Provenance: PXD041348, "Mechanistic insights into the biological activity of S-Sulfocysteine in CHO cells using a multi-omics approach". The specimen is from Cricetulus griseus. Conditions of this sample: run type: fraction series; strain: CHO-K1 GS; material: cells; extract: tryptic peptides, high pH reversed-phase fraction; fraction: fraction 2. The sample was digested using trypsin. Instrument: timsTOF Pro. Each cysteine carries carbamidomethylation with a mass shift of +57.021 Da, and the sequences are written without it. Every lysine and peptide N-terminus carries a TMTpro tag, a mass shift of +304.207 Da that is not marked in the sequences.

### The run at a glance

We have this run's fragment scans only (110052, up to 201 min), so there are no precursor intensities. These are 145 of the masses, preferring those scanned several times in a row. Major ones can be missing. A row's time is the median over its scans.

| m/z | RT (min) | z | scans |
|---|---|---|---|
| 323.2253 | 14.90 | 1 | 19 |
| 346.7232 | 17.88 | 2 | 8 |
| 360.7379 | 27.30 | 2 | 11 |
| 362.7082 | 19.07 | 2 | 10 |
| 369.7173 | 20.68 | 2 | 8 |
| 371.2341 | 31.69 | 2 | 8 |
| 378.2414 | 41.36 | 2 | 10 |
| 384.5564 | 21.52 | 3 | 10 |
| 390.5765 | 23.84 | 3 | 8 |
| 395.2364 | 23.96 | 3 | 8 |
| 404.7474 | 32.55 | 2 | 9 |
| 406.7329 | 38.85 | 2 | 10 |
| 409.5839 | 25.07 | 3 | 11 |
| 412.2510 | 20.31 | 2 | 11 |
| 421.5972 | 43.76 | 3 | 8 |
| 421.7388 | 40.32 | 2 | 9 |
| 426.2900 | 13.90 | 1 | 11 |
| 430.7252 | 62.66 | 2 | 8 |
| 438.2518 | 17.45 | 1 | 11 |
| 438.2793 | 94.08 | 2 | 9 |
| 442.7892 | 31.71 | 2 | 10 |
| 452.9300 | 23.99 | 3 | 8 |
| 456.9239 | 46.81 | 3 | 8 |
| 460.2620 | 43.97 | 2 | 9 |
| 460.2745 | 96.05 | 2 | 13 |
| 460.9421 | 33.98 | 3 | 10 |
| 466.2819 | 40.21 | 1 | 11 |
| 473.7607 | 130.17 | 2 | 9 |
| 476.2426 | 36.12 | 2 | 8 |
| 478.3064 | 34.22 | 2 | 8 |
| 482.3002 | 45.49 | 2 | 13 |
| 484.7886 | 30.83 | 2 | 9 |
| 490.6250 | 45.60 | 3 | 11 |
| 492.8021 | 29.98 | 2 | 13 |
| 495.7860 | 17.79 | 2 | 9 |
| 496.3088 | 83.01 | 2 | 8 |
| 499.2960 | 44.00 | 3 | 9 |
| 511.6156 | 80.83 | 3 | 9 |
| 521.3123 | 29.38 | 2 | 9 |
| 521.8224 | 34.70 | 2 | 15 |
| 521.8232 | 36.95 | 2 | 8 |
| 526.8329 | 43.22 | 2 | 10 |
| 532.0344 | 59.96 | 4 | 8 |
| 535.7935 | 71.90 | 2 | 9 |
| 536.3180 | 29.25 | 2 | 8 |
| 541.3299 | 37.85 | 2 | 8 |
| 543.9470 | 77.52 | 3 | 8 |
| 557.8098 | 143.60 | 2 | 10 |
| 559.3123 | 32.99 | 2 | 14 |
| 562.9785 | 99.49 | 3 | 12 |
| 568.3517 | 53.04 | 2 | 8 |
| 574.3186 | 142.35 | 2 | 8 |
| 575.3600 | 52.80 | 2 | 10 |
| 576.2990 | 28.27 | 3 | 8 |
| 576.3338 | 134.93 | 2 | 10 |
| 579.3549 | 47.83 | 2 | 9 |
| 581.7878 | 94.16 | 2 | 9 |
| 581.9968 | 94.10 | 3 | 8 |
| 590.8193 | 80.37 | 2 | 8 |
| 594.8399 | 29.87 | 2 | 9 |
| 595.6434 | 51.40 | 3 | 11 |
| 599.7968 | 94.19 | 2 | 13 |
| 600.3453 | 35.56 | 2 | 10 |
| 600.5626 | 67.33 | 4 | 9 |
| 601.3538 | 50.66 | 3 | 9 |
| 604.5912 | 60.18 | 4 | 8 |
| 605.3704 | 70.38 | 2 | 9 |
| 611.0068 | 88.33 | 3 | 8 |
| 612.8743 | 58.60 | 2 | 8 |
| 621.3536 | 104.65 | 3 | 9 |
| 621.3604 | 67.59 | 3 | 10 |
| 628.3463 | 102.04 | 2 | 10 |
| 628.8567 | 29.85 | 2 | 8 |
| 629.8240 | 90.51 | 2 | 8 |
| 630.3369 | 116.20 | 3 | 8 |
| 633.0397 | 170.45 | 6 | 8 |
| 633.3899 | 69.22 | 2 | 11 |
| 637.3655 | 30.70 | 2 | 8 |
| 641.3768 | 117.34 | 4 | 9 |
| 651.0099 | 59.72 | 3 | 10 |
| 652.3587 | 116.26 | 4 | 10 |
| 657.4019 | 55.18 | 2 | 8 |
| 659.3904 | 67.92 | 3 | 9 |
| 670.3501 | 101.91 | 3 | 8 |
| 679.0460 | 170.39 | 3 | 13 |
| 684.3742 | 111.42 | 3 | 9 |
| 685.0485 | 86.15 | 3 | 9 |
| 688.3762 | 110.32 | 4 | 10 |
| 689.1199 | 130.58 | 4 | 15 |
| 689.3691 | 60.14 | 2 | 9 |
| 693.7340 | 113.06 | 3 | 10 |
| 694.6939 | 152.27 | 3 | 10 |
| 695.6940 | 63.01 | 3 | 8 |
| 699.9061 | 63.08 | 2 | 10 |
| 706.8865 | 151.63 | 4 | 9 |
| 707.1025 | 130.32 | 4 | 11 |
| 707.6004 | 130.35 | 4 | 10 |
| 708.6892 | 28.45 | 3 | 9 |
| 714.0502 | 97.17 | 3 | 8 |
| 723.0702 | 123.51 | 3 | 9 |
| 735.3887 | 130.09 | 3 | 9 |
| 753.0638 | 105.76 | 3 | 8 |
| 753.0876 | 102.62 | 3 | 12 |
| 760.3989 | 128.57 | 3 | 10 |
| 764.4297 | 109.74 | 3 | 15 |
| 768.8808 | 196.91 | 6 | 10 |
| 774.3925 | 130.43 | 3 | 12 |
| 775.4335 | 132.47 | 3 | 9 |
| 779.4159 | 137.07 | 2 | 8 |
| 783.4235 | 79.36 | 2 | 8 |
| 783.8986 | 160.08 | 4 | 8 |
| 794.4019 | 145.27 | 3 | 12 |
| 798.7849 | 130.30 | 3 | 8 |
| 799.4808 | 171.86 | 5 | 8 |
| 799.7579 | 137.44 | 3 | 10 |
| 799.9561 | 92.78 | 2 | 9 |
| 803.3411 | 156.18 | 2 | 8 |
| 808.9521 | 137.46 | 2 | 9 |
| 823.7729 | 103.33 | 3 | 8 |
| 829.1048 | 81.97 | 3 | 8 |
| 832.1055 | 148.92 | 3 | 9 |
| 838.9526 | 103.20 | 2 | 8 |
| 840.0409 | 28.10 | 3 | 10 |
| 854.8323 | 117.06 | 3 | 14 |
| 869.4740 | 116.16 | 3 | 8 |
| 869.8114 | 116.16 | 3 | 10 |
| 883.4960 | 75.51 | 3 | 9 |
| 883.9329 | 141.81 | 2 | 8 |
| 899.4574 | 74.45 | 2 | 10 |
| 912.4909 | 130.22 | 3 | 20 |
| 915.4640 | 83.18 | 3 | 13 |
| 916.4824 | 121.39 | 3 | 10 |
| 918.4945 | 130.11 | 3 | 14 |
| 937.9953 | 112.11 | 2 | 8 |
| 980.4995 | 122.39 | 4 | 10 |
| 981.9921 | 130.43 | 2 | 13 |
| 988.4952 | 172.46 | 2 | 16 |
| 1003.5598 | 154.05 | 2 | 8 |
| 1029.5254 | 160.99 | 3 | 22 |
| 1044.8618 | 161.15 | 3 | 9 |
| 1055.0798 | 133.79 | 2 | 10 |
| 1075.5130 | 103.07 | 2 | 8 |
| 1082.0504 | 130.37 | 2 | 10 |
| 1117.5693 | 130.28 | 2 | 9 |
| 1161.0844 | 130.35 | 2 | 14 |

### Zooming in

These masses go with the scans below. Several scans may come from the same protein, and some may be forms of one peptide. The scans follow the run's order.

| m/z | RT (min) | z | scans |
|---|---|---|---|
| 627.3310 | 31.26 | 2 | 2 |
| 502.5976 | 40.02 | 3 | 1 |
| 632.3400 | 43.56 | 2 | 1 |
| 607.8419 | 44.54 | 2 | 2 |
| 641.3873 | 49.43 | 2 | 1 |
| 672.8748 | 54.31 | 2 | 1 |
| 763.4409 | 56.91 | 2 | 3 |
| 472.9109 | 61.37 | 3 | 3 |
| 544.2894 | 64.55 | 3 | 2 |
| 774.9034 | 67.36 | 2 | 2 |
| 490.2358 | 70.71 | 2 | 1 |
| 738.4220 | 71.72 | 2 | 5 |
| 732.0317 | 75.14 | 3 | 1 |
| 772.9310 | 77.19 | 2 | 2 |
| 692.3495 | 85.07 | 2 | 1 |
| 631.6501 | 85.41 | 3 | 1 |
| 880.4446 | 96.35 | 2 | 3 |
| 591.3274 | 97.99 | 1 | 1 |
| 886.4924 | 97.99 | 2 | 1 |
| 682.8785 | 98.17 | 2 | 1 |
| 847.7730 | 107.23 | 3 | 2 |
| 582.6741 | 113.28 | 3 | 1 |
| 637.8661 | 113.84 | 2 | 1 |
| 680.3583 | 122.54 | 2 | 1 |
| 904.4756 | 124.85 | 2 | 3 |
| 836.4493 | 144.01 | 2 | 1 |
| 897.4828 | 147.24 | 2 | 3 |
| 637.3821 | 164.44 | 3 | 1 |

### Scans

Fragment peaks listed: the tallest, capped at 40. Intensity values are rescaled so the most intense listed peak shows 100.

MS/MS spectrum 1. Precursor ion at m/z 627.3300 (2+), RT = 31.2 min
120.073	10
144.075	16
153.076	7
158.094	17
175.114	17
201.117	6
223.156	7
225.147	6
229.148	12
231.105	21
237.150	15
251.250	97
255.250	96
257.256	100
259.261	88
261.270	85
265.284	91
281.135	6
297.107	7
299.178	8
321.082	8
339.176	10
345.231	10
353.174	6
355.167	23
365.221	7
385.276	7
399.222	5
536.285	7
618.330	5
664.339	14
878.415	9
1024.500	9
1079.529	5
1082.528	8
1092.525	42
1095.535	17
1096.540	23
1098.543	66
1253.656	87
Interpreted peaks:
- 878.415: y7
- 536.285: b2 +AC
- 664.339: b3 +Q
- 1079.529: b7
- 158.094: y1-NH3
- 618.330: precursor-H2O++
- 1253.656: precursor
Candidates, best first:
1) ACQVTQSR | 90%
Protein: Dr1-associated corepressor (I79_017601, G3I2F9)

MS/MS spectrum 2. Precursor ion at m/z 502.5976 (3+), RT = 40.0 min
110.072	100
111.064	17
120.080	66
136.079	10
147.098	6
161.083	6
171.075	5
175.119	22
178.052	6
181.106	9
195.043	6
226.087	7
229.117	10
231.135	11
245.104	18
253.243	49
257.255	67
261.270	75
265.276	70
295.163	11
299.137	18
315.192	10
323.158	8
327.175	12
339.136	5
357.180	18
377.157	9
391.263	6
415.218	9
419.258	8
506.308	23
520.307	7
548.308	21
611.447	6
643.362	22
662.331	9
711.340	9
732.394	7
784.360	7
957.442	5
Interpreted peaks:
- 175.119: y1 +R
- 506.308: y4 +AFI
- 643.362: y5 +H
- 419.258: b1 +N
- 548.308: b2 +E
- 662.331: b3 +N
- 391.263: a1
- 520.307: a2
- 110.072: immonium H
- 120.080: immonium F
Candidates, best first:
1) NENNSHAFIR | 99%
Protein: Sister chromatid cohesion protein PDS5 homolog B isoform X10 (Pds5b, A0A9J7K4A5)

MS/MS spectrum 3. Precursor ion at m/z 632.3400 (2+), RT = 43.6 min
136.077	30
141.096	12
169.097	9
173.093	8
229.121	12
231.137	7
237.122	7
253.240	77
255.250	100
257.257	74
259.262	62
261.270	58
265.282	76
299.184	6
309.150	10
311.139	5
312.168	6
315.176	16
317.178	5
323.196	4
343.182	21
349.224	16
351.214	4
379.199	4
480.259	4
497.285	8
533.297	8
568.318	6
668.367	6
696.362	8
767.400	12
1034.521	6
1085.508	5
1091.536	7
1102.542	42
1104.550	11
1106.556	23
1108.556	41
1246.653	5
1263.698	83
Interpreted peaks:
- 497.285: y5
- 568.318: y6 +A
- 533.297: b3 +GGN
- 696.362: b4 +Y
- 767.400: b5 +A
- 312.168: y3-NH3
- 480.259: y5-NH3
- 668.367: a4
- 136.077: immonium Y
Candidates, best first:
1) GGNYAPAPGR | 90%
Protein: MHC class I antigen Hm1-C5 (Q8MHC1)

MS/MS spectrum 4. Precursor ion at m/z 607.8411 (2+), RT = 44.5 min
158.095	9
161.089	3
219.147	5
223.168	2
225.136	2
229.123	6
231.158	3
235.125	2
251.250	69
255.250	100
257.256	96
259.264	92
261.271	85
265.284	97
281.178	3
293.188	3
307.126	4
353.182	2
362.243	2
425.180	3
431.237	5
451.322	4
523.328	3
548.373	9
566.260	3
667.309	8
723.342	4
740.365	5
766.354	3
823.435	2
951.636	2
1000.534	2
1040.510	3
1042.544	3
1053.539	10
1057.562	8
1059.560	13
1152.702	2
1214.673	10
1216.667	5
Interpreted peaks:
- 431.237: y3 +QQR
- 740.365: y6 +PPD
- 362.243: b1 +G
- 158.095: y1-NH3
- 723.342: y6-NH3
- 1214.673: precursor
Candidates, best first:
1) GIPPDQQR | 35%
2) another sequence or form | 65%
Protein: Polyubiquitin (P62976), if the peptide is right

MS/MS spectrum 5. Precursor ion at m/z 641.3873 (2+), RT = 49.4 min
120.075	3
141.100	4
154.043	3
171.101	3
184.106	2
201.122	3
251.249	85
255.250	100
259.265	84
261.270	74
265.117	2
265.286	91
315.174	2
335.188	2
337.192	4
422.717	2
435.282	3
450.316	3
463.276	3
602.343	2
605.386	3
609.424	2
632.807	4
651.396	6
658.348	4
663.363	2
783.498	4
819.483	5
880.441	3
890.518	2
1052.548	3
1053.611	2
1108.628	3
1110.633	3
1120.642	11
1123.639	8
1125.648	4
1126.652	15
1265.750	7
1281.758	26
Interpreted peaks:
- 651.396: y3 +AEK
- 819.483: y5 +PA
- 890.518: y6 +A
- 463.276: b2 +SA
- 435.282: a2
- 1281.758: precursor
Candidates, best first:
1) SAPAAEK | 90%
Protein: GATA zinc finger domain-containing protein 1 (A0A8C2LSR7)

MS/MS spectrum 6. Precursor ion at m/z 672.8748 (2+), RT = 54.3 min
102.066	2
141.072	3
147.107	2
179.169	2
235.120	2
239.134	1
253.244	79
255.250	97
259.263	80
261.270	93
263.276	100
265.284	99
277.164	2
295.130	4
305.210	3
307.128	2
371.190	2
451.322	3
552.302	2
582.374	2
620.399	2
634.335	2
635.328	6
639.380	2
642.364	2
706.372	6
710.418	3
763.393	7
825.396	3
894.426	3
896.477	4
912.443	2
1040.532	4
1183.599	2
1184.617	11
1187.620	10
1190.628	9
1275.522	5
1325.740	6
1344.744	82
Interpreted peaks:
- 451.322: y1 +K
- 639.380: y3 +GM
- 710.418: y4 +A
- 896.477: y6 +AD
- 635.328: b4
- 706.372: b5 +A
- 763.393: b6 +G
- 894.426: b7 +M
- 1344.744: precursor
Candidates, best first:
1) SGADAGMK | 90%
Protein: Lysophosphatidylserine lipase ABHD12 (Abhd12, A0A8C2M3R2)

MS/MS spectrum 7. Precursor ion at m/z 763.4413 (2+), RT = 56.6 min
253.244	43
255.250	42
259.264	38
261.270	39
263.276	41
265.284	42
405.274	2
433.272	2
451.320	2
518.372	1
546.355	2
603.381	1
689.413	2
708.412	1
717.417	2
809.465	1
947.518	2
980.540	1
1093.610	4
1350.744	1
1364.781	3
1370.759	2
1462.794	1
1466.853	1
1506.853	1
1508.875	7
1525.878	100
Interpreted peaks:
- 451.320: y1 +K
- 708.412: y3 +EQ
- 809.465: y4 +T
- 980.540: y6 +GN
- 1093.610: y7 +I
- 433.272: b1 +Q
- 546.355: b2 +I
- 603.381: b3 +G
- 717.417: b4 +N
- 947.518: b6 +TE
- 405.274: a1
- 518.372: a2
- 1525.878: precursor
Candidates, best first:
1) QIGNTEQK | 90%
Protein: Sister chromatid cohesion protein PDS5 homolog B isoform X10 (Pds5b, A0A9J7K4A5)

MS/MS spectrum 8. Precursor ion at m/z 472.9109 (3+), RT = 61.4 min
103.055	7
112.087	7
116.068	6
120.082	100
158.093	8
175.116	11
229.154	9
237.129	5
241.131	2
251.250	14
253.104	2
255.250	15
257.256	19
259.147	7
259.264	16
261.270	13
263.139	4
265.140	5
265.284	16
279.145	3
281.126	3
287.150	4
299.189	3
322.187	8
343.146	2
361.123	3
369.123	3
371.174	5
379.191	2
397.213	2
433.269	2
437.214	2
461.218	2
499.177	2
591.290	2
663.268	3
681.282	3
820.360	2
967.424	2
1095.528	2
Interpreted peaks:
- 175.116: y1 +R
- 322.187: y2 +F
- 437.214: y3 +D
- 681.282: y5 +ED
- 433.269: b1 +Q
- 1095.528: b6
- 158.093: y1-NH3
- 663.268: y5-H2O
- 820.360: y6-NH3
- 967.424: y7-NH3
- 112.087: immonium R-NH3
- 120.082: immonium F
Candidates, best first:
1) QFREDDFR | 99%
Protein: Serine hydroxymethyltransferase (Shmt2, G3HW36)

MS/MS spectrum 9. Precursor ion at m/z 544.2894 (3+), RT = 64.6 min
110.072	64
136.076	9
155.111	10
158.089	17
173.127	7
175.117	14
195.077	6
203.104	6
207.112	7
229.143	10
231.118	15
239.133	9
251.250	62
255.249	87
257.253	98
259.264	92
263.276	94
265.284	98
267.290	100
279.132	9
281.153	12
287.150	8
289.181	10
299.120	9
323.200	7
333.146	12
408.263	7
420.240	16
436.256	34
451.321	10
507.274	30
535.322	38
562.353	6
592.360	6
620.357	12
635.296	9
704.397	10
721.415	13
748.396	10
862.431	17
Interpreted peaks:
- 175.117: y1 +R
- 635.296: y5
- 748.396: y6 +L
- 862.431: y7 +N
- 436.256: b1 +M
- 535.322: b2 +V
- 408.263: a1
- 110.072: immonium H
Candidates, best first:
1) MVPHNLETTER | 85%
2) another sequence or form | 15%
Protein: Sister chromatid cohesion protein PDS5 homolog B isoform X10 (Pds5b, A0A9J7K4A5)

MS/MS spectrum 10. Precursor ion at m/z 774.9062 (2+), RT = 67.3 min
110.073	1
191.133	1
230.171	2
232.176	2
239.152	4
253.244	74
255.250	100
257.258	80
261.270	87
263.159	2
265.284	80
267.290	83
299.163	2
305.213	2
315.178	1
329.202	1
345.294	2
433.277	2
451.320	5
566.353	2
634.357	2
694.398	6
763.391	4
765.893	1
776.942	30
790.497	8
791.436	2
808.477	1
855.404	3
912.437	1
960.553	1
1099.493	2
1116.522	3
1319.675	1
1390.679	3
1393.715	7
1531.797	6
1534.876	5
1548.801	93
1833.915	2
Interpreted peaks:
- 451.320: y1 +K
- 566.353: y2 +D
- 694.398: y4 +GA
- 1116.522: y7 +FCD
- 433.277: b1 +Q
- 855.404: b4 +FCD
- 912.437: b5 +G
- 791.436: y5-H2O
- 1099.493: y7-NH3
- 765.893: precursor-H2O++
- 1548.801: precursor
Candidates, best first:
1) QFCDGADK | 90%
Protein: Pleckstrin homology like domain, family B, member 2 (A0A8C2LM42)

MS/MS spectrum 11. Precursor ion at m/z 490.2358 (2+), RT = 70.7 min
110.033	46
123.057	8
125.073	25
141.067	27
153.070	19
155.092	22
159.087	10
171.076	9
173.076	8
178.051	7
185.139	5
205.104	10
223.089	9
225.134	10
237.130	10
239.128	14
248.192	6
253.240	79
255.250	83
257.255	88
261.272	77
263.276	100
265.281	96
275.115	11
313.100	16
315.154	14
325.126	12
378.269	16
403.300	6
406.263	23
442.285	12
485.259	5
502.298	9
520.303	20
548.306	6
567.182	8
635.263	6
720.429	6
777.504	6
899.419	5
Interpreted peaks: -
Candidates, best first: not identified

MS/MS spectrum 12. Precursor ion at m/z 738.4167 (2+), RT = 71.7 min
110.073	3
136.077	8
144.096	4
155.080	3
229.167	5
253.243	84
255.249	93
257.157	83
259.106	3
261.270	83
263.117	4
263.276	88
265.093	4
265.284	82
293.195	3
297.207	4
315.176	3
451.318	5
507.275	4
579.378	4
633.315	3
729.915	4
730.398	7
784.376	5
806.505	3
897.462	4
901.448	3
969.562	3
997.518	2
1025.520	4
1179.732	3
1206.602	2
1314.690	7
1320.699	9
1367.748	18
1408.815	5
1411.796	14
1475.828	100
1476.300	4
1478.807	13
Interpreted peaks:
- 451.318: y1 +K
- 579.378: y2 +Q
- 806.505: y4 +NI
- 969.562: y5 +Y
- 507.275: b2 +SD
- 784.376: b4 +YN
- 897.462: b5 +I
- 1025.520: b6 +Q
- 729.915: precursor-NH3++
- 1475.828: precursor
- 136.077: immonium Y
Candidates, best first:
1) SDYNIQK | 80%
2) another sequence or form | 20%
Protein: Polyubiquitin (P62976), if the peptide is right

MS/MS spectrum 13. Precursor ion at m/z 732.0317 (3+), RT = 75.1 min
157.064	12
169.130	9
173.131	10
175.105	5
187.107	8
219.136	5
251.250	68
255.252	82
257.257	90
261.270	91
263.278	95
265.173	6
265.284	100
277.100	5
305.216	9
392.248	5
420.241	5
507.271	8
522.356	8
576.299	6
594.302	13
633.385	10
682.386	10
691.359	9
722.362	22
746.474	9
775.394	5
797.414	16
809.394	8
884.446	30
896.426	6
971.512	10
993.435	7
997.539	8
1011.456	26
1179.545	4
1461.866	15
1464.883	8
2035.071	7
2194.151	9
Interpreted peaks:
- 522.356: y2 +KA
- 682.386: y3 +C
- 797.414: y4 +D
- 884.446: y5 +S
- 420.241: b1 +D
- 507.271: b2 +S
- 594.302: b3 +S
- 722.362: b4 +Q
- 809.394: b5 +S
- 896.426: b6 +S
- 1011.456: b7 +D
- 576.299: b3-H2O
- 993.435: b7-H2O
- 1179.545: b9-H2O
- 392.248: a1
- 305.216: cleaved tag
Candidates, best first:
1) DSSQSSDVSLSDCKA | 99%
Protein: MHC class I antigen Hm1-C5 (Q8MHC1)

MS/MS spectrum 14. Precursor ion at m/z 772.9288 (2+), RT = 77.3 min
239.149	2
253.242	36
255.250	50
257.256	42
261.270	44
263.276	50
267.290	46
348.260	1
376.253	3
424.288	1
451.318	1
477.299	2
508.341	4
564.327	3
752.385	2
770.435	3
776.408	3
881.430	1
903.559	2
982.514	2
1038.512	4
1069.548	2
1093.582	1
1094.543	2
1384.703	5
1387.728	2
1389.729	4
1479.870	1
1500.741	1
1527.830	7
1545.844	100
Interpreted peaks:
- 451.318: y1 +K
- 1093.582: y7
- 752.385: b4
- 881.430: b5 +E
- 1094.543: b7 +NV
- 424.288: a1
Candidates, best first:
1) FANDENVK | 85%
2) another sequence or form | 15%
Protein: Lysophosphatidylserine lipase ABHD12 (Abhd12, A0A8C2M3R2)

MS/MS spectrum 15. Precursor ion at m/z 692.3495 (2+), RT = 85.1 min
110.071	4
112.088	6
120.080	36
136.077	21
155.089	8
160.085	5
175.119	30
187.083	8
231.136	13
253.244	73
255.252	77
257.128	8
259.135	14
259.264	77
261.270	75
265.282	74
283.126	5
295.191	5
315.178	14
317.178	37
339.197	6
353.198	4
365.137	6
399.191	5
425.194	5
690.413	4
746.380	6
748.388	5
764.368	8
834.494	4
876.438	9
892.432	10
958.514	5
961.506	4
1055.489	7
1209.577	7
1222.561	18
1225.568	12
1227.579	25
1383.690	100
Interpreted peaks:
- 175.119: y1 +R
- 764.368: y7
- 748.388: b3 +WEQ
- 876.438: b5 +AG
- 1209.577: b8 +FAD
- 1383.690: precursor
- 120.080: immonium F
Candidates, best first:
1) WEQAGFADR | 90%
Protein: a variant or close relative of MHC class I antigen Hm1-C5 (Q8MHC1)

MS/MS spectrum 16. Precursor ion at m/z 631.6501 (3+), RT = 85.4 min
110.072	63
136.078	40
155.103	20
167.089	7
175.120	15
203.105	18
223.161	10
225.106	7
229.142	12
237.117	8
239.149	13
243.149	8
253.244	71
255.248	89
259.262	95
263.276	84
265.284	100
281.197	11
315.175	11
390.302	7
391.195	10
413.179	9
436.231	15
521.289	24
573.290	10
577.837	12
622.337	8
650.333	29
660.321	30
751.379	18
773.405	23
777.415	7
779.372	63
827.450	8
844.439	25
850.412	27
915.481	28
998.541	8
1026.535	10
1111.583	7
Interpreted peaks:
- 175.120: y1 +R
- 436.231: y3 +FN
- 573.290: y4 +H
- 660.321: y5 +S
- 773.405: y6 +L
- 844.439: y7 +A
- 915.481: y8 +A
- 521.289: b2 +SE
- 650.333: b3 +E
- 779.372: b4 +E
- 850.412: b5 +A
- 622.337: a3
- 751.379: a4
- 110.072: immonium H
Candidates, best first:
1) SEEEAQAALSHFNR | 99%
Protein: Probable RNA-binding protein 19 (Rbm19, G3GU41)

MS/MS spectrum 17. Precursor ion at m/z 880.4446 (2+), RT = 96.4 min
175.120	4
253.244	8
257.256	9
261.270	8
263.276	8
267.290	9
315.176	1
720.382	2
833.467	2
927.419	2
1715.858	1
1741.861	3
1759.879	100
Interpreted peaks:
- 175.120: y1 +R
- 927.419: y7
- 720.382: b4
- 833.467: b5 +I
- 1759.879: precursor
Candidates, best first:
1) TGQEIPYTFEDR | 90%
Protein: Serine hydroxymethyltransferase (Shmt2, G3HW36)

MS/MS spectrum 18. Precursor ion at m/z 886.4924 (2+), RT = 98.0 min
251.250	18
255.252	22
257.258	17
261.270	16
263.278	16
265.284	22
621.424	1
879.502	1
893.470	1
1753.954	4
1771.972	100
Interpreted peaks:
- 621.424: y3 +IGK
- 879.502: y5 +EE
- 893.470: b5
- 1771.972: precursor
Candidates, best first:
1) IMQTDEEIGK | 60%
2) another sequence or form | 40%
Protein: Dr1-associated corepressor (I79_017601, G3I2F9), if the peptide is right

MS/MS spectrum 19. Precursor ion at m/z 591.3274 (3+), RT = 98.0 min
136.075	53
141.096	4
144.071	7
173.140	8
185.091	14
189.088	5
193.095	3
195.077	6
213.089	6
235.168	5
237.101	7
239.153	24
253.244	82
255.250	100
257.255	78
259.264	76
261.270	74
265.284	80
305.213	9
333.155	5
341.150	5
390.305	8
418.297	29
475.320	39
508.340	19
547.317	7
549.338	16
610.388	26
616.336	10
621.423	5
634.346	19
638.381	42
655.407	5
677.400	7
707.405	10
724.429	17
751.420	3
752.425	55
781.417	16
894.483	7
Interpreted peaks:
- 508.340: y2 +GK
- 621.423: y3 +I
- 418.297: b1 +I
- 549.338: b2 +M
- 677.400: b3 +Q
- 390.305: a1
- 305.213: cleaved tag
Candidates, best first:
1) IMQTDEEIGK | 90%
Protein: Dr1-associated corepressor (I79_017601, G3I2F9)

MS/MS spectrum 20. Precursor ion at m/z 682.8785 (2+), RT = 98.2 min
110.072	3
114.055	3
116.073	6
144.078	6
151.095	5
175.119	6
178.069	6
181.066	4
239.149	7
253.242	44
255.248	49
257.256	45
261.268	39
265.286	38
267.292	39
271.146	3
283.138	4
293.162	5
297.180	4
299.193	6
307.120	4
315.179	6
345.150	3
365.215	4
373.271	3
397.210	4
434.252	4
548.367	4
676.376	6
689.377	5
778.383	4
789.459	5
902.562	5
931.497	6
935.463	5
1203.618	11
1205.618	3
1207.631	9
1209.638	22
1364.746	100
Interpreted peaks:
- 175.119: y1 +R
- 689.377: y5
- 931.497: y7 +IE
- 434.252: b1 +E
- 676.376: b3 +IE
- 789.459: b4 +L
- 902.562: b5 +L
- 1364.746: precursor
Candidates, best first:
1) EIELLCQR | 40%
2) ELEEARASR | 15%
3) another sequence or form | 45%
Another sequence also explains some of the peaks.
Protein: Serine hydroxymethyltransferase (Shmt2, G3HW36), if the peptide is right

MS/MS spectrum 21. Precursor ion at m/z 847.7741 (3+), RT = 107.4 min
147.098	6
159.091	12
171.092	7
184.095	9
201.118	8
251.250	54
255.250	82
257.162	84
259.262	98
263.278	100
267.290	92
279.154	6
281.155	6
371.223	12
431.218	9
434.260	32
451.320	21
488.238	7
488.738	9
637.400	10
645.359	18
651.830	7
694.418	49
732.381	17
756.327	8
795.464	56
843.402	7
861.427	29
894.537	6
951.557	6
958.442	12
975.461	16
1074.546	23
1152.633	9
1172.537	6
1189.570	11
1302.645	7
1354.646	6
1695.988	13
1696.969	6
Interpreted peaks:
- 451.320: y1 +K
- 637.400: y2 +W
- 694.418: y3 +G
- 795.464: y4 +T
- 894.537: y5 +V
- 951.557: y6 +G
- 1152.633: y9 +SGG
- 434.260: b1 +E
- 645.359: b3 +PN
- 732.381: b4 +S
- 861.427: b5 +E
- 975.461: b6 +N
- 1074.546: b7 +V
- 1189.570: b8 +D
- 1302.645: b9 +I
- 843.402: b5-H2O
- 958.442: b6-NH3
- 1172.537: b8-NH3
- 159.091: immonium W
Candidates, best first:
1) EPNSENVDISSGGGVTGWK | 99%
Protein: small monomeric GTPase (Rab10, A0A8C2MKJ3)

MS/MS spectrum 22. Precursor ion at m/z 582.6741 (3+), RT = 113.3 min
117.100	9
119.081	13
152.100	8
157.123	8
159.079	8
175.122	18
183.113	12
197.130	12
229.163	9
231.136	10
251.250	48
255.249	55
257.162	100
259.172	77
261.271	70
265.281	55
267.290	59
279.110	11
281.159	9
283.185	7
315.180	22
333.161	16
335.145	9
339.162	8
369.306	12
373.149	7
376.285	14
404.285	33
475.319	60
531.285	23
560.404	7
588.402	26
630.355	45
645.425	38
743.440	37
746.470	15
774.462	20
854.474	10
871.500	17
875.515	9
Interpreted peaks:
- 175.122: y1 +R
- 531.285: y4 +QEV
- 630.355: y5 +V
- 743.440: y6 +L
- 871.500: y7 +Q
- 404.285: b1 +V
- 475.319: b2 +A
- 588.402: b3 +L
- 645.425: b4 +G
- 774.462: b5 +E
- 875.515: b6 +T
- 257.162: y2-NH3
- 854.474: y7-NH3
- 376.285: a1
- 560.404: a3
- 746.470: a5
Candidates, best first:
1) VALGETQLVQEVR | 99%
Protein: Probable RNA-binding protein 19 (Rbm19, G3GU41)

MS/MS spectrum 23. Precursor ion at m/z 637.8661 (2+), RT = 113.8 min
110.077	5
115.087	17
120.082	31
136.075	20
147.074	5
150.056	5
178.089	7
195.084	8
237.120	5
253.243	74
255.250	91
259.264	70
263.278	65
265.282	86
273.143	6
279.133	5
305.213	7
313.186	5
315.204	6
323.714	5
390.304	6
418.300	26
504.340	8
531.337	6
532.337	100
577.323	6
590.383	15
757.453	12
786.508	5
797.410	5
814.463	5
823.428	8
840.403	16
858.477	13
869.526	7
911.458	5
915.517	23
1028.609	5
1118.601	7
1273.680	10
Interpreted peaks:
- 418.300: b1 +L
- 532.337: b2 +N
- 757.453: b4 +PQ
- 915.517: b6 +TG
- 1028.609: b7 +L
- 840.403: y8-NH3
- 390.304: a1
- 504.340: a2
- 305.213: cleaved tag
Candidates, best first:
1) LNPQTGLID | 98%
Protein: Serine hydroxymethyltransferase (Shmt2, G3HW36)

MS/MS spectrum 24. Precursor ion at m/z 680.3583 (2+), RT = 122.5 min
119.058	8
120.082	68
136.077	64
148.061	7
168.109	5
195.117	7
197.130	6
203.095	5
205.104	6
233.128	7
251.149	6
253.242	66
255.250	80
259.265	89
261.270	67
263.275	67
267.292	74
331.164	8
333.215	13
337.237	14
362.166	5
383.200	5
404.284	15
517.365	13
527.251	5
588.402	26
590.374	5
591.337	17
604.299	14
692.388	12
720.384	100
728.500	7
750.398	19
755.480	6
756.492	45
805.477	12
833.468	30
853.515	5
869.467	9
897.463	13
Interpreted peaks:
- 527.251: y4
- 591.337: b3 +TGQ
- 720.384: b4 +E
- 833.468: b5 +I
- 692.388: a4
- 805.477: a5
- 120.082: immonium F
- 136.077: immonium Y
Candidates, best first:
1) TGQEIPYTF | 35%
2) another sequence or form | 65%
Protein: Serine hydroxymethyltransferase (Shmt2, G3HW36), if the peptide is right

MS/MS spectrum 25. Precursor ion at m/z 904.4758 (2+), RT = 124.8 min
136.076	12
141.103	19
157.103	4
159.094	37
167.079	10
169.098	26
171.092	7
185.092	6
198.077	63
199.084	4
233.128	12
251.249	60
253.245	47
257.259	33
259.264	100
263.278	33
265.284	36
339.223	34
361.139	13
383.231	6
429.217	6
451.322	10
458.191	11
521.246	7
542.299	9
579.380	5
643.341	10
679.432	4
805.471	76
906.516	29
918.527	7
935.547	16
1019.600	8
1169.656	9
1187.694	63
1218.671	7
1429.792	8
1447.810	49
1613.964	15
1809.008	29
Interpreted peaks: -
Candidates, best first: none found

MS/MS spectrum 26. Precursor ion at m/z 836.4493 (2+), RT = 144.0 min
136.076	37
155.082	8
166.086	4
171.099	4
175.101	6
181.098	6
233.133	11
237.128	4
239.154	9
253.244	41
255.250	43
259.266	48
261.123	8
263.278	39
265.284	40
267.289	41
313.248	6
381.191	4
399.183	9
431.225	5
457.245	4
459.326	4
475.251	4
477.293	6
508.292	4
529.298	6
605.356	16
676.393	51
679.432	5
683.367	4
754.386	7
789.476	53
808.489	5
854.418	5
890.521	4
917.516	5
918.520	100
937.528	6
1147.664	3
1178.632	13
Interpreted peaks:
- 166.086: y1 +F
- 477.293: b2 +TA
- 605.356: b3 +Q
- 676.393: b4 +A
- 789.476: b5 +I
- 918.520: b6 +E
- 1178.632: b8 +PY
- 890.521: a6
- 261.123: internal PY
- 475.251: internal PYIT
- 136.076: immonium Y
Candidates, best first:
1) TAQAIEPYITNF | 99%
Protein: Sister chromatid cohesion protein PDS5 homolog B isoform X10 (Pds5b, A0A9J7K4A5)

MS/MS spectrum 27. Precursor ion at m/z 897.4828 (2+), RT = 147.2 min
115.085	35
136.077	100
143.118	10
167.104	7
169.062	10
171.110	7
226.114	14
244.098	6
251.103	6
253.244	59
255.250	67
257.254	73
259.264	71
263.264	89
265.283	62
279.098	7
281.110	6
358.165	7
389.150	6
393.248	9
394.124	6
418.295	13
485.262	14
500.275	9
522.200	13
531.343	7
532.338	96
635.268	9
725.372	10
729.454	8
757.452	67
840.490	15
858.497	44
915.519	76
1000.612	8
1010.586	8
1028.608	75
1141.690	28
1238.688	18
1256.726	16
Against scan 23, this peptide measures about 519.23 Da heavier. Recurring here: that scan's b1, b2, b4, b6 and b7.
Interpreted peaks:
- 418.295: b1 +L
- 532.338: b2 +N
- 757.452: b4 +PQ
- 858.497: b5 +T
- 915.519: b6 +G
- 1028.608: b7 +L
- 1141.690: b8 +I
- 1256.726: b9 +D
- 358.165: y3-NH3
- 635.268: y5-H2O
- 840.490: b5-H2O
- 1010.586: b7-H2O
- 1238.688: b9-H2O
- 729.454: a4
- 1000.612: a7
- 251.103: internal DY-CO
- 279.098: internal DY
- 394.124: internal DYD
- 136.077: immonium Y
Candidates, best first:
1) LNPQTGLIDYDQL | 99%
Protein: Serine hydroxymethyltransferase (Shmt2, G3HW36)

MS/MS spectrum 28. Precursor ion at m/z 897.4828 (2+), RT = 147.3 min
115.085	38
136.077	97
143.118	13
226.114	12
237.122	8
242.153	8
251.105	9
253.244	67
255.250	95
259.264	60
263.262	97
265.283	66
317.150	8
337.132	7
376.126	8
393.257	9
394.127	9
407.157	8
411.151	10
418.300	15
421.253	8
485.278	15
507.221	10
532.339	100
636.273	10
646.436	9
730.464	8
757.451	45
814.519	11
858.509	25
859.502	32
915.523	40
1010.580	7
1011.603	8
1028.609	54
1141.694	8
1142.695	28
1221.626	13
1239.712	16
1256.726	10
The same precursor as scan 27 and at about the same time. Recurring here: that scan's b1, b2, b4, b5, b6, b7, b8 and b9.
Interpreted peaks:
- 418.300: b1 +L
- 532.339: b2 +N
- 757.451: b4 +PQ
- 858.509: b5 +T
- 915.523: b6 +G
- 1028.609: b7 +L
- 1141.694: b8 +I
- 1256.726: b9 +D
- 242.153: y2-H2O
- 1010.580: b7-H2O
- 1239.712: b9-NH3
- 394.127: internal DYD
- 407.157: internal YDQ
- 136.077: immonium Y
Candidates, best first:
1) LNPQTGLIDYDQL | 99%
Protein: Serine hydroxymethyltransferase (Shmt2, G3HW36)

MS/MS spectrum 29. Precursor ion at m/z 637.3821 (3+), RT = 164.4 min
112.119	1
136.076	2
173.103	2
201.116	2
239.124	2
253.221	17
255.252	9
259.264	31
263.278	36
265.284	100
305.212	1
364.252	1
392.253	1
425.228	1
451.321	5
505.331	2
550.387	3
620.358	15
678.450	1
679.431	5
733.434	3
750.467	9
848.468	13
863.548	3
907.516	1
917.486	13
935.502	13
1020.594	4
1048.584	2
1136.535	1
Interpreted peaks:
- 451.321: y1 +K
- 550.387: y2 +V
- 679.431: y3 +E
- 750.467: y4 +A
- 863.548: y5 +I
- 392.253: b1 +S
- 505.331: b2 +L
- 620.358: b3 +D
- 733.434: b4 +L
- 917.486: b6-NH3
- 364.252: a1
- 305.212: cleaved tag
Candidates, best first:
1) SLDLNSIIAEVK | 99%
Protein: Keratin 90 (LOC100766068, A0A8C2LU52) (or a close relative)

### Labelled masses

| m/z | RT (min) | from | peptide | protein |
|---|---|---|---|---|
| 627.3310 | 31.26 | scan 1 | ACQVTQSR | Dr1-associated corepressor (G3I2F9) |
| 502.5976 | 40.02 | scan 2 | NENNSHAFIR | Pds5b |
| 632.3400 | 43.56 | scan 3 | GGNYAPAPGR | MHC class I antigen Hm1-C5 (Q8MHC1) |
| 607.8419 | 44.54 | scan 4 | GIPPDQQR (only a guess) | Polyubiquitin (P62976), if the peptide is right |
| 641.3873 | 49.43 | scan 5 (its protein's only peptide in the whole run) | SAPAAEK | GATA zinc finger domain-containing protein 1 (A0A8C2LSR7) (rests on one peptide) |
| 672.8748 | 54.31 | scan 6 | SGADAGMK | Abhd12 |
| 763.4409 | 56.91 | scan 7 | QIGNTEQK | Pds5b |
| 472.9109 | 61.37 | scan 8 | QFREDDFR | Shmt2 |
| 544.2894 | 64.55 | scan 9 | MVPHNLETTER | Pds5b |
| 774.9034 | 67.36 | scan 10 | QFCDGADK | Pleckstrin homology like domain, family B, member 2 (A0A8C2LM42) |
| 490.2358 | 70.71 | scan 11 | unknown | - |
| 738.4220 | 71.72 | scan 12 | SDYNIQK (uncertain) | Polyubiquitin (P62976), if the peptide is right |
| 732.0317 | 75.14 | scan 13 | DSSQSSDVSLSDCKA | MHC class I antigen Hm1-C5 (Q8MHC1) |
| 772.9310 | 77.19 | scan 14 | FANDENVK | Abhd12 |
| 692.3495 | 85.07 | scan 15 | WEQAGFADR | a variant or close relative of MHC class I antigen Hm1-C5 (Q8MHC1) |
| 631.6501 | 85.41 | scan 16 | SEEEAQAALSHFNR | Rbm19 |
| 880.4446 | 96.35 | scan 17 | TGQEIPYTFEDR | Shmt2 |
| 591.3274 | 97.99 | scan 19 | IMQTDEEIGK | Dr1-associated corepressor (G3I2F9) |
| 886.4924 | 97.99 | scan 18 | IMQTDEEIGK (uncertain) | Dr1-associated corepressor (G3I2F9), if the peptide is right |
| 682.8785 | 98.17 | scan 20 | EIELLCQR (only a guess) | Shmt2, if the peptide is right |
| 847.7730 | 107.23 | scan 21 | EPNSENVDISSGGGVTGWK | Rab10 |
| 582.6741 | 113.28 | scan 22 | VALGETQLVQEVR | Rbm19 |
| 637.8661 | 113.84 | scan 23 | LNPQTGLID | Shmt2 |
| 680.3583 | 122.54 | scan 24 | TGQEIPYTF (only a guess) | Shmt2, if the peptide is right |
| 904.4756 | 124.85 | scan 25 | unknown | - |
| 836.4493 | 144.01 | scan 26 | TAQAIEPYITNF | Pds5b |
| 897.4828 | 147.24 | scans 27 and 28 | LNPQTGLIDYDQL | Shmt2 |
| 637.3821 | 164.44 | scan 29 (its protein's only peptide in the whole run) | SLDLNSIIAEVK | Keratin 90 (A0A8C2LU52) (or a close relative) (rests on one peptide) |

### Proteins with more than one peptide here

- Scans 1 and 19: 2 peptides of Dr1-associated corepressor (I79_017601, G3I2F9). These scans cover residues 20-29 and 53-60 of its 250 residues. Scan 18 may belong here too.
- Scans 2, 7, 9 and 26: 4 peptides of Sister chromatid cohesion protein PDS5 homolog B isoform X10 (Pds5b, A0A9J7K4A5). These scans cover residues 225-236, 463-473, 1048-1057 and 1347-1354 of its 1463 residues.
- Scans 3, 13 and 15: 3 peptides of MHC class I antigen Hm1-C5 (Q8MHC1) or of its close relatives.
- Scans 6 and 14: 2 peptides of Lysophosphatidylserine lipase ABHD12 (Abhd12, A0A8C2M3R2). These scans cover residues 52-59 and 312-319 of its 398 residues.
- Scans 8, 17, 23, 27 and 28: 4 peptides of Serine hydroxymethyltransferase (Shmt2, G3HW36). These scans cover residues 197-209, 303-314 and 435-442 of its 504 residues. Scans 20 and 24 may belong here too.
- Scans 16 and 22: 2 peptides of Probable RNA-binding protein 19 (Rbm19, G3GU41). These scans cover residues 51-64 and 549-561 of its 954 residues.